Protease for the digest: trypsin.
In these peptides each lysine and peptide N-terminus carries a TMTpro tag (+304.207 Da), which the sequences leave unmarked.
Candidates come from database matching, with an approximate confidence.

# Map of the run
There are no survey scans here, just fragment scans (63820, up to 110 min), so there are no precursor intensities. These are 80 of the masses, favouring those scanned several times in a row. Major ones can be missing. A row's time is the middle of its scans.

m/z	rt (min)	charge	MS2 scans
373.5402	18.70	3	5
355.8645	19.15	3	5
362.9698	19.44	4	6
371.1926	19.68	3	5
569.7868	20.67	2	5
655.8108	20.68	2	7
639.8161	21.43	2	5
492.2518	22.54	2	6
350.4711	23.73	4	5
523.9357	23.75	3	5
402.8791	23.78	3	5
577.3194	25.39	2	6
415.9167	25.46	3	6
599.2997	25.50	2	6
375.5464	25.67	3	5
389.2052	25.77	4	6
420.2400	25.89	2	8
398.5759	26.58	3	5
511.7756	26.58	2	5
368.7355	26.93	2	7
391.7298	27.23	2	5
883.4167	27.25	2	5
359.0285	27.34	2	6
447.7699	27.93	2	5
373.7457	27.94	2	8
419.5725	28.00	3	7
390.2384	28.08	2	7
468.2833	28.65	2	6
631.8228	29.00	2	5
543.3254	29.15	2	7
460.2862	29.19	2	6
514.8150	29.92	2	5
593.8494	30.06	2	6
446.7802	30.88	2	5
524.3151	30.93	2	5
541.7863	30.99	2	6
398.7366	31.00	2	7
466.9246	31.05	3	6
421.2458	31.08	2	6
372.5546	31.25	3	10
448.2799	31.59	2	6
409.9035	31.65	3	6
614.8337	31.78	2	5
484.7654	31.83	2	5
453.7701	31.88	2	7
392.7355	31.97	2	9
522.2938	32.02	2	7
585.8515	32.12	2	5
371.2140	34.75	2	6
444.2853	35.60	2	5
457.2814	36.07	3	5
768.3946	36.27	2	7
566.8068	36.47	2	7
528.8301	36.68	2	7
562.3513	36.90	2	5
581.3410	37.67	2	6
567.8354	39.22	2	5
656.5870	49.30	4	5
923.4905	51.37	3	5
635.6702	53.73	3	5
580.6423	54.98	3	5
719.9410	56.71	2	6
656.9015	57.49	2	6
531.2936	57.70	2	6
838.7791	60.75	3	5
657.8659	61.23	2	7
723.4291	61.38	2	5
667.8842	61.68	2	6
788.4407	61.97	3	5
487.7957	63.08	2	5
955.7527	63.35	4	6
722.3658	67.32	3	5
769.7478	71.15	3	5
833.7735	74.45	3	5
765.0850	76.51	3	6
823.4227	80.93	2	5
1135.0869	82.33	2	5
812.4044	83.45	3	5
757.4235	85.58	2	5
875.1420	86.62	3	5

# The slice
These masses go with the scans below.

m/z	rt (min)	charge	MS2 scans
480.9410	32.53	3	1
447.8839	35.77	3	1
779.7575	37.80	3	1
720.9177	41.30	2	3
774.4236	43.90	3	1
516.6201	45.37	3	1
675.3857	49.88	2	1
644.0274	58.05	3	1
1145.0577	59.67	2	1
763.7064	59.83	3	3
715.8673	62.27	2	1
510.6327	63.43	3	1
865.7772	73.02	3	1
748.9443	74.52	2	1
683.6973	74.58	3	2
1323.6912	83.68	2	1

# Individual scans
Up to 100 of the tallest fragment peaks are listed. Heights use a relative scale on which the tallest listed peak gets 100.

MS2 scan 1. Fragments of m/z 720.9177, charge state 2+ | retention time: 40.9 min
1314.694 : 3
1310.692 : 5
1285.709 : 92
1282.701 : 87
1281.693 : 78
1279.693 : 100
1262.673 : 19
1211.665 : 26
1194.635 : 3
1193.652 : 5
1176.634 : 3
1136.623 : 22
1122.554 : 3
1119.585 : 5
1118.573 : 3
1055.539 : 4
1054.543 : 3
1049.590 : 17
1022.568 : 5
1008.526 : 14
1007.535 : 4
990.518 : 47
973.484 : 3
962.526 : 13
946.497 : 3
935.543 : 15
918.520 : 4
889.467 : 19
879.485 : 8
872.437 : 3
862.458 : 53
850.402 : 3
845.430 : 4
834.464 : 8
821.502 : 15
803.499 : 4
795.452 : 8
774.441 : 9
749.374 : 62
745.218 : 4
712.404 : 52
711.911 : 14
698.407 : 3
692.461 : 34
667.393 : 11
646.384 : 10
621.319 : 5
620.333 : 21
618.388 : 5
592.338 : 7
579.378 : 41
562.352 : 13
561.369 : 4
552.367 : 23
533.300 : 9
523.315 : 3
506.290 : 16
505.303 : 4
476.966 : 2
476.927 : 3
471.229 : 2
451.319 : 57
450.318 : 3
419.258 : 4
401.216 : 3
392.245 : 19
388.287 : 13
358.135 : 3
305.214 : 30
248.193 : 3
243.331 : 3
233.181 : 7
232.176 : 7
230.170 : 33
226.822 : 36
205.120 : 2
Assigned peaks: {"305.214": "intact tag", "358.135": "internal NNE", "392.245": "b1", "451.319": "y1", "506.290": "b2", "561.369": "y2-18", "562.352": "y2-17", "579.378": "y2", "592.338": "a3", "620.333": "b3", "692.461": "y3", "711.911": "precursor-18(2+)", "712.404": "precursor-17(2+)", "749.374": "b4", "803.499": "y4-18", "821.502": "y4", "834.464": "a5", "845.430": "b5-17", "862.458": "b5", "918.520": "y5-17", "935.543": "y5", "962.526": "a6", "973.484": "b6-17", "990.518": "b6", "1049.590": "y6"}
Best candidate: SNNELQK
Reliability: fairly high
Likely also present: NNLQDTK (2+, m/z 720.92): b2 533.300, y2 552.367, b3 646.384, y3 667.393, b4 774.441, y4 795.452, b5 889.467

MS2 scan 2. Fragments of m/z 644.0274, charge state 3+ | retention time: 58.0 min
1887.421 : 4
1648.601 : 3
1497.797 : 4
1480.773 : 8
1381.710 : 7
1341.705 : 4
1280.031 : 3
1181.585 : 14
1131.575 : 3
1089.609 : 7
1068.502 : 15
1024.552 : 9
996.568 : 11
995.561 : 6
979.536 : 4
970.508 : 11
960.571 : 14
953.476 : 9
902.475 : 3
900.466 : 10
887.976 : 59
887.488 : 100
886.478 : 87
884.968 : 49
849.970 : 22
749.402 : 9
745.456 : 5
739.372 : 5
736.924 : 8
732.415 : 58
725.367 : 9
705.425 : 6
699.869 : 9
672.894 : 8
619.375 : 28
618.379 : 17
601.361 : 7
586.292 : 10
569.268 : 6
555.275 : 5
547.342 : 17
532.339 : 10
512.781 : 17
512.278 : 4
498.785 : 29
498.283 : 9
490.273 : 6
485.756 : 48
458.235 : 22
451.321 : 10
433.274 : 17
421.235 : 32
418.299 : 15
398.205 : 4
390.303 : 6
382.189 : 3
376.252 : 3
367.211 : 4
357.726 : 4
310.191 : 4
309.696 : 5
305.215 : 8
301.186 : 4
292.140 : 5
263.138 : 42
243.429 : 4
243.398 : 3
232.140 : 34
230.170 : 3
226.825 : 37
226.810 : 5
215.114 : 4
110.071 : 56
Assigned peaks: {"215.114": "y2-17", "232.140": "y2", "305.215": "intact tag", "421.235": "y7(2+)", "433.274": "b1", "458.235": "y4", "485.756": "y8(2+)", "532.339": "b2", "569.268": "y5-17", "586.292": "y5", "601.361": "b3-18", "619.375": "b3", "672.894": "b9(2+)", "699.869": "y12(2+)", "725.367": "y6-17", "736.924": "b10(2+)", "749.402": "y13(2+)", "849.970": "b12(2+)", "953.476": "y8-17", "960.571": "b6", "970.508": "y8", "1068.502": "y9-17", "1089.609": "b7", "1181.585": "y10-17", "1381.710": "y12-17", "1480.773": "y13-17", "1497.797": "y13"}
Best candidate: QVSIIDEVRQPEGR
Reliability: high

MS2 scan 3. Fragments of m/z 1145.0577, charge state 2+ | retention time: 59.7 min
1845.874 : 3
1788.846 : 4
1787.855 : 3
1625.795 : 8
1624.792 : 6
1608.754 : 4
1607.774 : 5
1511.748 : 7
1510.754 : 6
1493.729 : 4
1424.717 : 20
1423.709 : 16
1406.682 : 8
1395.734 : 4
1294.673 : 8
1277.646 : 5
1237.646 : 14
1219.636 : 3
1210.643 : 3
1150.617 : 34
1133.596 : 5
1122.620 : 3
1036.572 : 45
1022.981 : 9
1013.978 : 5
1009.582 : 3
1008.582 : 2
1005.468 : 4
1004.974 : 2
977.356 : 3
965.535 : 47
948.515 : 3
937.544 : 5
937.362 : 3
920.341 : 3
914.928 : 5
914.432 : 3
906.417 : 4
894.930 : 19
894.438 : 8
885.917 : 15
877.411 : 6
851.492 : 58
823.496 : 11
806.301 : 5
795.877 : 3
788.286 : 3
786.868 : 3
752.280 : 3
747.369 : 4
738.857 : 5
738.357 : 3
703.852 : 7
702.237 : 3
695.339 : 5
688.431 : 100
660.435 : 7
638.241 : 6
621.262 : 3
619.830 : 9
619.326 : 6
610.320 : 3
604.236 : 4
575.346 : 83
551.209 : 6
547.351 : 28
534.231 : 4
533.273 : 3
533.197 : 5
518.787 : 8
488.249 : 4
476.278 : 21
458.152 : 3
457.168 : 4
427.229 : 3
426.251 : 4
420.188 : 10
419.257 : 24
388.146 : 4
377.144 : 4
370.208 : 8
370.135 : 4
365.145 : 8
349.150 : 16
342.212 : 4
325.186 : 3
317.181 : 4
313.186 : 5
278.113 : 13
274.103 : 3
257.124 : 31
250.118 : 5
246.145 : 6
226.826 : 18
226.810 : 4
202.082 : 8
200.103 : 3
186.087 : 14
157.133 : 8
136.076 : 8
Assigned peaks: {"136.076": "Y immonium", "186.087": "internal NA", "200.103": "internal QA", "202.082": "internal NS", "246.145": "y2", "250.118": "internal YN-28", "257.124": "internal GQA", "274.103": "internal SGE", "278.113": "internal YN", "313.186": "internal QAI", "317.181": "y3", "349.150": "internal YNA", "365.145": "internal SNY", "370.208": "internal GQAI", "388.146": "internal NSGE", "419.257": "b1", "420.188": "internal YGQA", "427.229": "y4-18", "476.278": "b2", "547.351": "a3", "575.346": "b3", "660.435": "a4", "688.431": "b4", "823.496": "a5", "851.492": "b5", "937.544": "a6", "948.515": "b6-17", "965.535": "b6", "1008.582": "a7", "1009.582": "a7 iso1", "1036.572": "b7", "1122.620": "a8", "1133.596": "b8-17", "1150.617": "b8", "1219.636": "b9-18", "1237.646": "b9", "1277.646": "b10-17", "1294.673": "b10", "1406.682": "b11-17", "1423.709": "b11", "1424.717": "b11 iso1", "1493.729": "b12-17", "1510.754": "b12", "1511.748": "b12 iso1", "1607.774": "b13-17", "1624.792": "b13", "1625.795": "b13 iso1", "1787.855": "b14", "1788.846": "b14 iso1"}
Best candidate: NGVLYNANSGESNYGQAIN
Reliability: high

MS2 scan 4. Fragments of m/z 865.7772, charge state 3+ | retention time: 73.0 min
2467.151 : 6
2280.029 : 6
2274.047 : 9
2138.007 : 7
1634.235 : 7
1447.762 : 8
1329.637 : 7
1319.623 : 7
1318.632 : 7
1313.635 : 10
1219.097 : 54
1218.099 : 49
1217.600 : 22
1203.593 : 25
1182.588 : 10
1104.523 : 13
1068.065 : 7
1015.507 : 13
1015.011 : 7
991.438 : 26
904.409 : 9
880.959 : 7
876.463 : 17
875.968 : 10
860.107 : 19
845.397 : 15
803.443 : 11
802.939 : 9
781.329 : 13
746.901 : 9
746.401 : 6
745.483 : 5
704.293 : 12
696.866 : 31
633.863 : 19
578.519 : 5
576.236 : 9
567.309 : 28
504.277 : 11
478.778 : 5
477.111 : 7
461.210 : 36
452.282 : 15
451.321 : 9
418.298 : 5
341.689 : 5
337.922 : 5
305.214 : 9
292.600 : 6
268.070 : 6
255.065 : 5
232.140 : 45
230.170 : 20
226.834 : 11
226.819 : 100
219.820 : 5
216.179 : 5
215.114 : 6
Assigned peaks: {"215.114": "y2-17", "232.140": "y2", "305.214": "intact tag", "452.282": "b1", "461.210": "y4", "567.309": "b2", "576.236": "y5", "696.866": "b6(2+)", "704.293": "y6", "746.401": "b7(2+)", "746.901": "b7(2+) iso1", "802.939": "b8(2+)", "803.443": "b8(2+) iso1", "845.397": "b4", "860.107": "precursor-17(3+)", "875.968": "y13(2+)", "876.463": "y13(2+) iso1", "904.409": "y8", "991.438": "y9", "1015.011": "y15(2+)", "1015.507": "y15(2+) iso1", "1068.065": "b13(2+)", "1104.523": "y10", "1182.588": "b15(2+)", "1203.593": "y11", "1318.632": "y12"}
Best candidate: FDYDKDVISSLQDNN(+0.98)GR
Reliability: high

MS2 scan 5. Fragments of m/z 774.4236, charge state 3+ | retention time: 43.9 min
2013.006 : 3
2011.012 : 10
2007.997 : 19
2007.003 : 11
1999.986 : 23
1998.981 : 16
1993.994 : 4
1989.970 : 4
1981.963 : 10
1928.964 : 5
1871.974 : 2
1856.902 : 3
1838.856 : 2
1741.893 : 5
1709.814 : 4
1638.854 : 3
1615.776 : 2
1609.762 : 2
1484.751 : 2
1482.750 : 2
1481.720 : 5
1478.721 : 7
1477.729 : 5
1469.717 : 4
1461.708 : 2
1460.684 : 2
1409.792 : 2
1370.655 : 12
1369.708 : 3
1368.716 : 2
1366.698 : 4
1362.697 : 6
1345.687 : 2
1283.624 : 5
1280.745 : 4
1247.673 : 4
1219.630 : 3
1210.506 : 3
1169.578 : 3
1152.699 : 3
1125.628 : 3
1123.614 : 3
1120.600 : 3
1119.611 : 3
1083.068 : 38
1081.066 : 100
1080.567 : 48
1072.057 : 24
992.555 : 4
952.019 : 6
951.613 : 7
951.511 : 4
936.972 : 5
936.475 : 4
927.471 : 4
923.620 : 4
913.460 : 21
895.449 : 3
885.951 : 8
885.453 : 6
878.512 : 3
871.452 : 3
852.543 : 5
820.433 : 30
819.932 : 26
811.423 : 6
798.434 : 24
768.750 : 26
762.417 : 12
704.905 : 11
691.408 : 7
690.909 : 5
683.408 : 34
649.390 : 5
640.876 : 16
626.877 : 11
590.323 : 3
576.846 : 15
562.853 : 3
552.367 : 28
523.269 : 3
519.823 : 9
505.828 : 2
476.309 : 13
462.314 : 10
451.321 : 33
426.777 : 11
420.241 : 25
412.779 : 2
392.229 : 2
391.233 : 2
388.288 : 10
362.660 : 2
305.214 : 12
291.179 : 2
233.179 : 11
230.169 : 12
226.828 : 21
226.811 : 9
Assigned peaks: {"305.214": "intact tag", "420.241": "b1", "426.777": "b2(2+)", "451.321": "y1", "476.309": "b3(2+)", "519.823": "b4(2+)", "552.367": "y2", "576.846": "b5(2+)", "640.876": "b6(2+)", "683.408": "y3", "704.905": "b7(2+)", "762.417": "b8(2+)", "768.750": "precursor-17(3+)", "798.434": "y4", "811.423": "b9-17(2+)", "819.932": "b9(2+)", "820.433": "b9(2+) iso1", "852.543": "b2", "885.453": "b10(2+)", "885.951": "b10(2+) iso1", "895.449": "y5-18", "913.460": "y5", "923.620": "a3", "927.471": "b11-17(2+)", "951.511": "y11(2+)", "951.613": "b3", "952.019": "y11(2+) iso1", "1169.578": "y7", "1280.745": "b6", "1283.624": "y8", "1370.655": "y9", "1469.717": "y10", "1638.854": "b9"}
Best candidate: DKVSNQQDDMTK
Reliability: high

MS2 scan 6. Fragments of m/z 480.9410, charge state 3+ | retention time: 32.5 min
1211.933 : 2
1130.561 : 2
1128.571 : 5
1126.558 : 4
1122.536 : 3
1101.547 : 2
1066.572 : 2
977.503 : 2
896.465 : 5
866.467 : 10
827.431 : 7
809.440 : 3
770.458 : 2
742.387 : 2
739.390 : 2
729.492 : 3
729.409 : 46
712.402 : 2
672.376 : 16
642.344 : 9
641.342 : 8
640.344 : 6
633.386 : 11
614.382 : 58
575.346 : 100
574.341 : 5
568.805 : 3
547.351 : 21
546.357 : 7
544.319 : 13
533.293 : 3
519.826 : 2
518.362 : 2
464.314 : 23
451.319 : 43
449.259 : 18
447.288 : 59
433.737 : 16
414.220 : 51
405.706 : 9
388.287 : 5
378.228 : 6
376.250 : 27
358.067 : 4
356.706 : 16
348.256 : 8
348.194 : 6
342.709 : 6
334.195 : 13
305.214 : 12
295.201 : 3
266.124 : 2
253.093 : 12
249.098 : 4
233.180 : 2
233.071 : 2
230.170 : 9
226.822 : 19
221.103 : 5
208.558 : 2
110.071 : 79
Assigned peaks: {"110.071": "H immonium", "253.093": "internal HD", "266.124": "internal QH", "305.214": "intact tag", "348.194": "b4-17(2+)", "348.256": "a1", "356.706": "b4(2+)", "376.250": "b1", "405.706": "b5-17(2+)", "414.220": "b5(2+)", "433.737": "y4(2+)", "447.288": "b2", "451.319": "y1", "547.351": "a3", "575.346": "b3", "614.382": "y2", "712.402": "b4", "729.409": "y3", "827.431": "b5", "866.467": "y4", "977.503": "y5-17"}
Best candidate: AAQHDYK
Reliability: high

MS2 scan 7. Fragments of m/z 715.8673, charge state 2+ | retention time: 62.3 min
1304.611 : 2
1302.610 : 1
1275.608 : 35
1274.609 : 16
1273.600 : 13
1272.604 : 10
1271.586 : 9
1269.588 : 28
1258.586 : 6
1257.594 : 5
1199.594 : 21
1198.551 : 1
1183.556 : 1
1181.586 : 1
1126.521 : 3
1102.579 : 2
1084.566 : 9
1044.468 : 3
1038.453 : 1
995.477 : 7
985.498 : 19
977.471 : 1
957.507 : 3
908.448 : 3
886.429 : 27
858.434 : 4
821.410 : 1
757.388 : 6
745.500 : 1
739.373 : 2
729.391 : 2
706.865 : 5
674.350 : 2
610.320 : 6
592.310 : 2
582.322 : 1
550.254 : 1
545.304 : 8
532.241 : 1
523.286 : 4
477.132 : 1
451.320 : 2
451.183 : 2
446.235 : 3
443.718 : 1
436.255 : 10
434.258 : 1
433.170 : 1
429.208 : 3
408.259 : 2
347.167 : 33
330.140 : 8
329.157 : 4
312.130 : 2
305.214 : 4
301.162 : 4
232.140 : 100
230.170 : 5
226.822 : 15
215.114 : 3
Assigned peaks: {"215.114": "y2-17", "232.140": "y2", "305.214": "intact tag", "329.157": "y3-18", "330.140": "y3-17", "347.167": "y3", "408.259": "a1", "429.208": "y4-17", "436.255": "b1", "446.235": "y4", "451.183": "internal SSFE", "523.286": "b2", "545.304": "y5", "582.322": "a3", "592.310": "b3-18", "610.320": "b3", "674.350": "y6", "706.865": "precursor-18(2+)", "729.391": "a4", "739.373": "b4-18", "757.388": "b4", "821.410": "y7", "858.434": "a5", "886.429": "b5", "908.448": "y8", "957.507": "a6", "977.471": "y9-18", "985.498": "b6", "995.477": "y9", "1084.566": "b7", "1181.586": "b8-18", "1199.594": "b8"}
Best candidate: MSSFEVVN(+0.98)GR
Reliability: high

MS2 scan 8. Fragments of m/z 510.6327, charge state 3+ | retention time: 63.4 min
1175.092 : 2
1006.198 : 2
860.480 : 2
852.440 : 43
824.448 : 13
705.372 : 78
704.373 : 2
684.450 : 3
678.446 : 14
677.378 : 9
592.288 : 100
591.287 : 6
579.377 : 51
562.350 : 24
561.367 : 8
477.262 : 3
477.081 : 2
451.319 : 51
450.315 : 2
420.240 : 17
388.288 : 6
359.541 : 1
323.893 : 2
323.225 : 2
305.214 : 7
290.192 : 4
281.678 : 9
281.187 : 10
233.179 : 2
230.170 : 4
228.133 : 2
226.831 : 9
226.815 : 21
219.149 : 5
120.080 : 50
Assigned peaks: {"120.080": "F immonium", "228.133": "internal VQ", "281.678": "y2-17(2+)", "290.192": "y2(2+)", "305.214": "intact tag", "420.240": "b1", "451.319": "y1", "477.262": "b2", "561.367": "y2-18", "562.350": "y2-17", "579.377": "y2", "592.288": "b3", "677.378": "a4", "678.446": "y3", "705.372": "b4", "824.448": "a5", "852.440": "b5"}
Best candidate: N(+0.98)GDIFVQK
Reliability: high

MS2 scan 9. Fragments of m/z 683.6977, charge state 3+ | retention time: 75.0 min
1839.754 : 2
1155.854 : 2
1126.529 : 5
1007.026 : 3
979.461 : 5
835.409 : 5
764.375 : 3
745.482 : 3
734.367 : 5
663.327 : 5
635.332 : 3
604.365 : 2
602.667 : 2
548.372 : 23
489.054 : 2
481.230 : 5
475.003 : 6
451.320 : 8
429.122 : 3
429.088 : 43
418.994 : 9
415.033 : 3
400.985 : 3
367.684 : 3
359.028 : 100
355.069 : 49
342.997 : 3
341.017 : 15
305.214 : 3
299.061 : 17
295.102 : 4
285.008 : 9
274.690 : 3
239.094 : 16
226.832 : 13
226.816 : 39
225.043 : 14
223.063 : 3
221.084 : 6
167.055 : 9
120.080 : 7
Assigned peaks: {"120.080": "F immonium", "274.690": "y2(2+)", "305.214": "intact tag", "451.320": "y1", "548.372": "y2", "635.332": "a4", "663.327": "b4", "734.367": "b5", "835.409": "b6", "979.461": "b8", "1126.529": "b9"}
Best candidate: N(+0.98)GGEATSGFFEVPK
Reliability: fairly high

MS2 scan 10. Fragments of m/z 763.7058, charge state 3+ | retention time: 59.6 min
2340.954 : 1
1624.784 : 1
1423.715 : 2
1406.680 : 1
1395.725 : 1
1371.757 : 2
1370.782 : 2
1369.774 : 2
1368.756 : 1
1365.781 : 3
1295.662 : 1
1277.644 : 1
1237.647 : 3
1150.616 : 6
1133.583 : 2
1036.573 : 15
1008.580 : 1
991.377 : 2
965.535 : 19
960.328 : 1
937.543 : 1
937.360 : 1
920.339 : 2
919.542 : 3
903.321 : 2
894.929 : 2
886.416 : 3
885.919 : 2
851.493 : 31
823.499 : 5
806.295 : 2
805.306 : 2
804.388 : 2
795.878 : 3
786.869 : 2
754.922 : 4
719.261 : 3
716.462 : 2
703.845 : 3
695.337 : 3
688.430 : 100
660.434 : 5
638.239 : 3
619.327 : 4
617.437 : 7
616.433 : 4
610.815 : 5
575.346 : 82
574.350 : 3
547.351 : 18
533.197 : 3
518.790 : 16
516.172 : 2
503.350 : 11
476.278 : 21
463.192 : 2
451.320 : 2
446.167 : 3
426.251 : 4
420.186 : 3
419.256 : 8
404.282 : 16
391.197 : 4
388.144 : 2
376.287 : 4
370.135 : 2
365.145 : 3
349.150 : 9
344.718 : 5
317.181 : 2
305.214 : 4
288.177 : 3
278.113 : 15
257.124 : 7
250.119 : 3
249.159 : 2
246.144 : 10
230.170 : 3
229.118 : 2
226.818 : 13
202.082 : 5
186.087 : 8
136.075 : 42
Same neutral mass as scan 3, in a different charge state and at about the same time. Recurring here: that scan's b6, b7, b8, b9, b11, b13, y2 and y3.
Assigned peaks: {"136.075": "Y immonium", "186.087": "internal NA", "202.082": "internal NS", "229.118": "y2-17", "246.144": "y2", "250.119": "internal YN-28", "257.124": "internal GQA", "278.113": "internal YN", "305.214": "intact tag", "317.181": "y3", "349.150": "internal YNA", "365.145": "internal SNY", "388.144": "internal NSGE", "391.197": "internal LYN", "419.256": "b1", "420.186": "internal YGQA", "463.192": "internal YNAN", "476.278": "b2", "547.351": "a3", "575.346": "b3", "660.434": "a4", "688.430": "b4", "823.499": "a5", "851.493": "b5", "937.543": "a6", "965.535": "b6", "1008.580": "a7", "1036.573": "b7", "1133.583": "b8-17", "1150.616": "b8", "1237.647": "b9", "1277.644": "b10-17", "1406.680": "b11-17", "1423.715": "b11", "1624.784": "b13"}
Best candidate: NGVLYNANSGESNYGQAIN
Reliability: high

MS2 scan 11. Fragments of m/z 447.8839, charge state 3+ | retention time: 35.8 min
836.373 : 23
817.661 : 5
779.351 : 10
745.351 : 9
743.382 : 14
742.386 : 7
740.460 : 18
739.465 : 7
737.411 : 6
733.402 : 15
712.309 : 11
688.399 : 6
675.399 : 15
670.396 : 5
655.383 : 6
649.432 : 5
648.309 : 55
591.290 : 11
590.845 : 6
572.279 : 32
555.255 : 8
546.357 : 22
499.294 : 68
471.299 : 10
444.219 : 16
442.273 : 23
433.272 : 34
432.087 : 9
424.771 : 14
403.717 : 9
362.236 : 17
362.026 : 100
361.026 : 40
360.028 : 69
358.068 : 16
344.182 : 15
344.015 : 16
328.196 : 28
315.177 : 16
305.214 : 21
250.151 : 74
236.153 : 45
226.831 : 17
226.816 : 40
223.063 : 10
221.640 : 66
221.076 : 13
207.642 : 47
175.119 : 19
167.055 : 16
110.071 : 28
Assigned peaks: {"110.071": "H immonium", "175.119": "y1", "221.640": "b1(2+)", "250.151": "b2(2+)", "305.214": "intact tag", "315.177": "y3-64", "344.182": "b4(2+)", "442.273": "b1", "444.219": "y4-64", "471.299": "a2", "499.294": "b2", "591.290": "y5-64", "648.309": "y6-64", "712.309": "y6", "779.351": "y7-64", "836.373": "y8-64"}
Best candidate: HGMGFEGM(+15.99)R
Reliability: fairly high

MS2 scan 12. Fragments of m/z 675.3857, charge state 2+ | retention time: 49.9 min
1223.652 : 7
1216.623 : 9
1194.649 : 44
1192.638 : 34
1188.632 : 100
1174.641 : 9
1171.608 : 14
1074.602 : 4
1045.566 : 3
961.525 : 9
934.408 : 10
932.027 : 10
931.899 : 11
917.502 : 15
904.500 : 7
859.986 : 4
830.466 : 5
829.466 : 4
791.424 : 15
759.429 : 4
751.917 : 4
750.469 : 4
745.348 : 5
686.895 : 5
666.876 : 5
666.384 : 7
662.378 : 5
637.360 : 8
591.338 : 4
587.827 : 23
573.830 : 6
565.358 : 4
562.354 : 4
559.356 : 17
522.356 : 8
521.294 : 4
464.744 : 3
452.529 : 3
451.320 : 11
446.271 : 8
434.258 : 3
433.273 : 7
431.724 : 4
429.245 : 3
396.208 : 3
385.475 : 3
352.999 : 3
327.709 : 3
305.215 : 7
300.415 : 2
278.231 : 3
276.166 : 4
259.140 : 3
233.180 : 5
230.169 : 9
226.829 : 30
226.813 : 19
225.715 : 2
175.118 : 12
Assigned peaks: {"175.118": "y1", "259.140": "y2-17", "276.166": "y2", "305.215": "intact tag", "429.245": "y4-17", "433.273": "b1", "446.271": "y4", "559.356": "y5", "591.338": "b3", "662.378": "b4", "666.384": "precursor-18(2+)", "666.876": "precursor-17(2+)", "759.429": "y7", "791.424": "b5", "830.466": "y8", "904.500": "b6", "917.502": "y9", "961.525": "b7", "1074.602": "b8"}
Best candidate: QSAAELGLTR
Reliability: high

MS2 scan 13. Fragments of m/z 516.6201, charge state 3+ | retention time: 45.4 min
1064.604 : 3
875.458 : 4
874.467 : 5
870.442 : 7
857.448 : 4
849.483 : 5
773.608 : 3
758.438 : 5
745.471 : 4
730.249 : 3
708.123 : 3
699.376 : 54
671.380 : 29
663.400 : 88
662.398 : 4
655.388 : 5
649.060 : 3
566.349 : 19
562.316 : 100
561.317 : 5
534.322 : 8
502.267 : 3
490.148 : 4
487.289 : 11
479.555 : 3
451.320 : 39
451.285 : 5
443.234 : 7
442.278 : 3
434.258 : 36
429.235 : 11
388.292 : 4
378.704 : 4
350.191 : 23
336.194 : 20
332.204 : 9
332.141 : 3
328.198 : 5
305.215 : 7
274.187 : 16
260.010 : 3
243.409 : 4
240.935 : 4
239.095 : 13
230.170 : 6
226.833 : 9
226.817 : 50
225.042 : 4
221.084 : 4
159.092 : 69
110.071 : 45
Assigned peaks: {"110.071": "H immonium", "159.092": "W immonium", "305.215": "intact tag", "332.204": "y3(2+)", "350.191": "b3(2+)", "434.258": "b1", "443.234": "b4(2+)", "451.320": "y1", "534.322": "a2", "562.316": "b2", "566.349": "y2", "663.400": "y3", "671.380": "a3", "699.376": "b3", "849.483": "y4"}
Best candidate: EQHWPDK
Reliability: high

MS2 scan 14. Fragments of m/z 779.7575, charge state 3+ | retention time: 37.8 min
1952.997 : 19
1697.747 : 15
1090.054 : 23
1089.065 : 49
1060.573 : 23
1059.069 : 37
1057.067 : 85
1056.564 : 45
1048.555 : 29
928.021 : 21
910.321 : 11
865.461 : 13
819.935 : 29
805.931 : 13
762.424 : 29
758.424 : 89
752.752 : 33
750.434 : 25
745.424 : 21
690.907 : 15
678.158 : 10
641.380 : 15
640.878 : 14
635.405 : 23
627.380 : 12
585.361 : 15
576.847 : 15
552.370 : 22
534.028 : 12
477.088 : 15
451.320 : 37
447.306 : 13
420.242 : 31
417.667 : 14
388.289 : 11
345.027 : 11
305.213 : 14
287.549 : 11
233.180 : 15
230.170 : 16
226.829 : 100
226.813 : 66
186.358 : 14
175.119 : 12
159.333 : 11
Against scan 5, this peptide measures about 16.00 Da heavier. The peaks in common include scan 5's b1, b5(2+), b6(2+), b8(2+), b9(2+), y1 and y2.
Assigned peaks: {"305.213": "intact tag", "420.242": "b1", "451.320": "y1", "552.370": "y2", "576.847": "b5(2+)", "635.405": "y3-64", "640.878": "b6(2+)", "641.380": "b6(2+) iso1", "750.434": "y4-64", "758.424": "precursor-64(3+)", "762.424": "b8(2+)", "819.935": "b9(2+)", "865.461": "y5-64"}
Best candidate: DKVSNQQDDM(+15.99)TK
Reliability: high

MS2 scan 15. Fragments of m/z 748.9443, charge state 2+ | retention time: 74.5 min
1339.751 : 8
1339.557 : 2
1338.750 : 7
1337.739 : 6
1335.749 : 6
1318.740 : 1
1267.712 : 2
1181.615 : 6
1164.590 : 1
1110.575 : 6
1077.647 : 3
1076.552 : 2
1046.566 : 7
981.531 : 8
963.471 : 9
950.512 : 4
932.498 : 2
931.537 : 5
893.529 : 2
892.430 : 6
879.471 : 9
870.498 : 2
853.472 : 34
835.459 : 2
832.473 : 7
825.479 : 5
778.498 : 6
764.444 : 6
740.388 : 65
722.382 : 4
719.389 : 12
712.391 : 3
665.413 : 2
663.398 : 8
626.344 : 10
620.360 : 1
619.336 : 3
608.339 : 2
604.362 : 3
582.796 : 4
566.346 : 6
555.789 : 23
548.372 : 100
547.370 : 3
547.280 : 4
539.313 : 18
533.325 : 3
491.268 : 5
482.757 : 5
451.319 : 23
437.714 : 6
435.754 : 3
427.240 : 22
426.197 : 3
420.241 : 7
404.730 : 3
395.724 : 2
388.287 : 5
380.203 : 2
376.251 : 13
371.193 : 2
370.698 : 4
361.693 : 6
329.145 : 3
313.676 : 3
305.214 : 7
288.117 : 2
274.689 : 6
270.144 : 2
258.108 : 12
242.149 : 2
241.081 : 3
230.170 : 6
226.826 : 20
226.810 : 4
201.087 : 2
Assigned peaks: {"305.214": "intact tag", "420.241": "b1", "451.319": "y1", "533.325": "b2", "566.346": "y2", "604.362": "b3", "665.413": "y3", "719.389": "b4", "778.498": "y4", "832.473": "b5", "893.529": "y5", "931.537": "b6", "1046.566": "b7", "1077.647": "y7"}
Best candidate: DLADLVDK
Reliability: fairly high
Likely also present: AYSNLQEALADTDPK (3+, m/z 748.74): b2 539.313, y2 548.372, b3 626.344, y3 663.398, b4 740.388, y4 764.444, b5 853.472, y5 879.471, y6 950.512, b6 981.531, b7 1110.575, b8 1181.615

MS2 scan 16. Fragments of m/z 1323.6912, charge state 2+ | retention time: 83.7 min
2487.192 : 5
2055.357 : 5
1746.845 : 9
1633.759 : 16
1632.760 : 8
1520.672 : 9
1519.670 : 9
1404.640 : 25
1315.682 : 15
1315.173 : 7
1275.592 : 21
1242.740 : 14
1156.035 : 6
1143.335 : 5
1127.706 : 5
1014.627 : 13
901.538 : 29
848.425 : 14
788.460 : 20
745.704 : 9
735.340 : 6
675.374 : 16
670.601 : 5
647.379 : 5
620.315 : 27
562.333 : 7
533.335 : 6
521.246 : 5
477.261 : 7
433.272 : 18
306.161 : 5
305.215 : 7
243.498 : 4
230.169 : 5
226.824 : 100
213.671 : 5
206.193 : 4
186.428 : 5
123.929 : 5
Assigned peaks: {"305.215": "intact tag", "306.161": "y2", "433.272": "b1", "521.246": "y4", "533.335": "a3", "620.315": "y5", "647.379": "a4", "675.374": "b4", "735.340": "y6", "788.460": "b5", "848.425": "y7", "901.538": "b6", "1014.627": "b7", "1127.706": "b8", "1242.740": "b9", "1275.592": "y11", "1315.173": "precursor-17(2+)", "1315.682": "precursor-17(2+) iso1", "1404.640": "y12", "1519.670": "y13", "1520.672": "y13 iso1", "1632.760": "y14"}
Best candidate: QGANLLLLDEPTNDLDVNTMR
Reliability: high

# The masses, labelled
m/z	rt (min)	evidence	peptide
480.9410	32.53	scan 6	AAQHDYK
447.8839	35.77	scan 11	HGMGFEGM(+15.99)R
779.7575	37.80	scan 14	DKVSNQQDDM(+15.99)TK
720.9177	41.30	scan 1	SNNELQK
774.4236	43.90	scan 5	DKVSNQQDDMTK
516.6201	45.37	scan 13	EQHWPDK
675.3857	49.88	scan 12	QSAAELGLTR
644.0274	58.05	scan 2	QVSIIDEVRQPEGR
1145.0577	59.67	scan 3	NGVLYNANSGESNYGQAIN
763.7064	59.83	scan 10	NGVLYNANSGESNYGQAIN
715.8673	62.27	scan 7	MSSFEVVN(+0.98)GR
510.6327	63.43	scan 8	N(+0.98)GDIFVQK
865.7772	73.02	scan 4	FDYDKDVISSLQDNN(+0.98)GR
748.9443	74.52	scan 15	DLADLVDK
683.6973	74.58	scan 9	N(+0.98)GGEATSGFFEVPK
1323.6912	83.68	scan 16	QGANLLLLDEPTNDLDVNTMR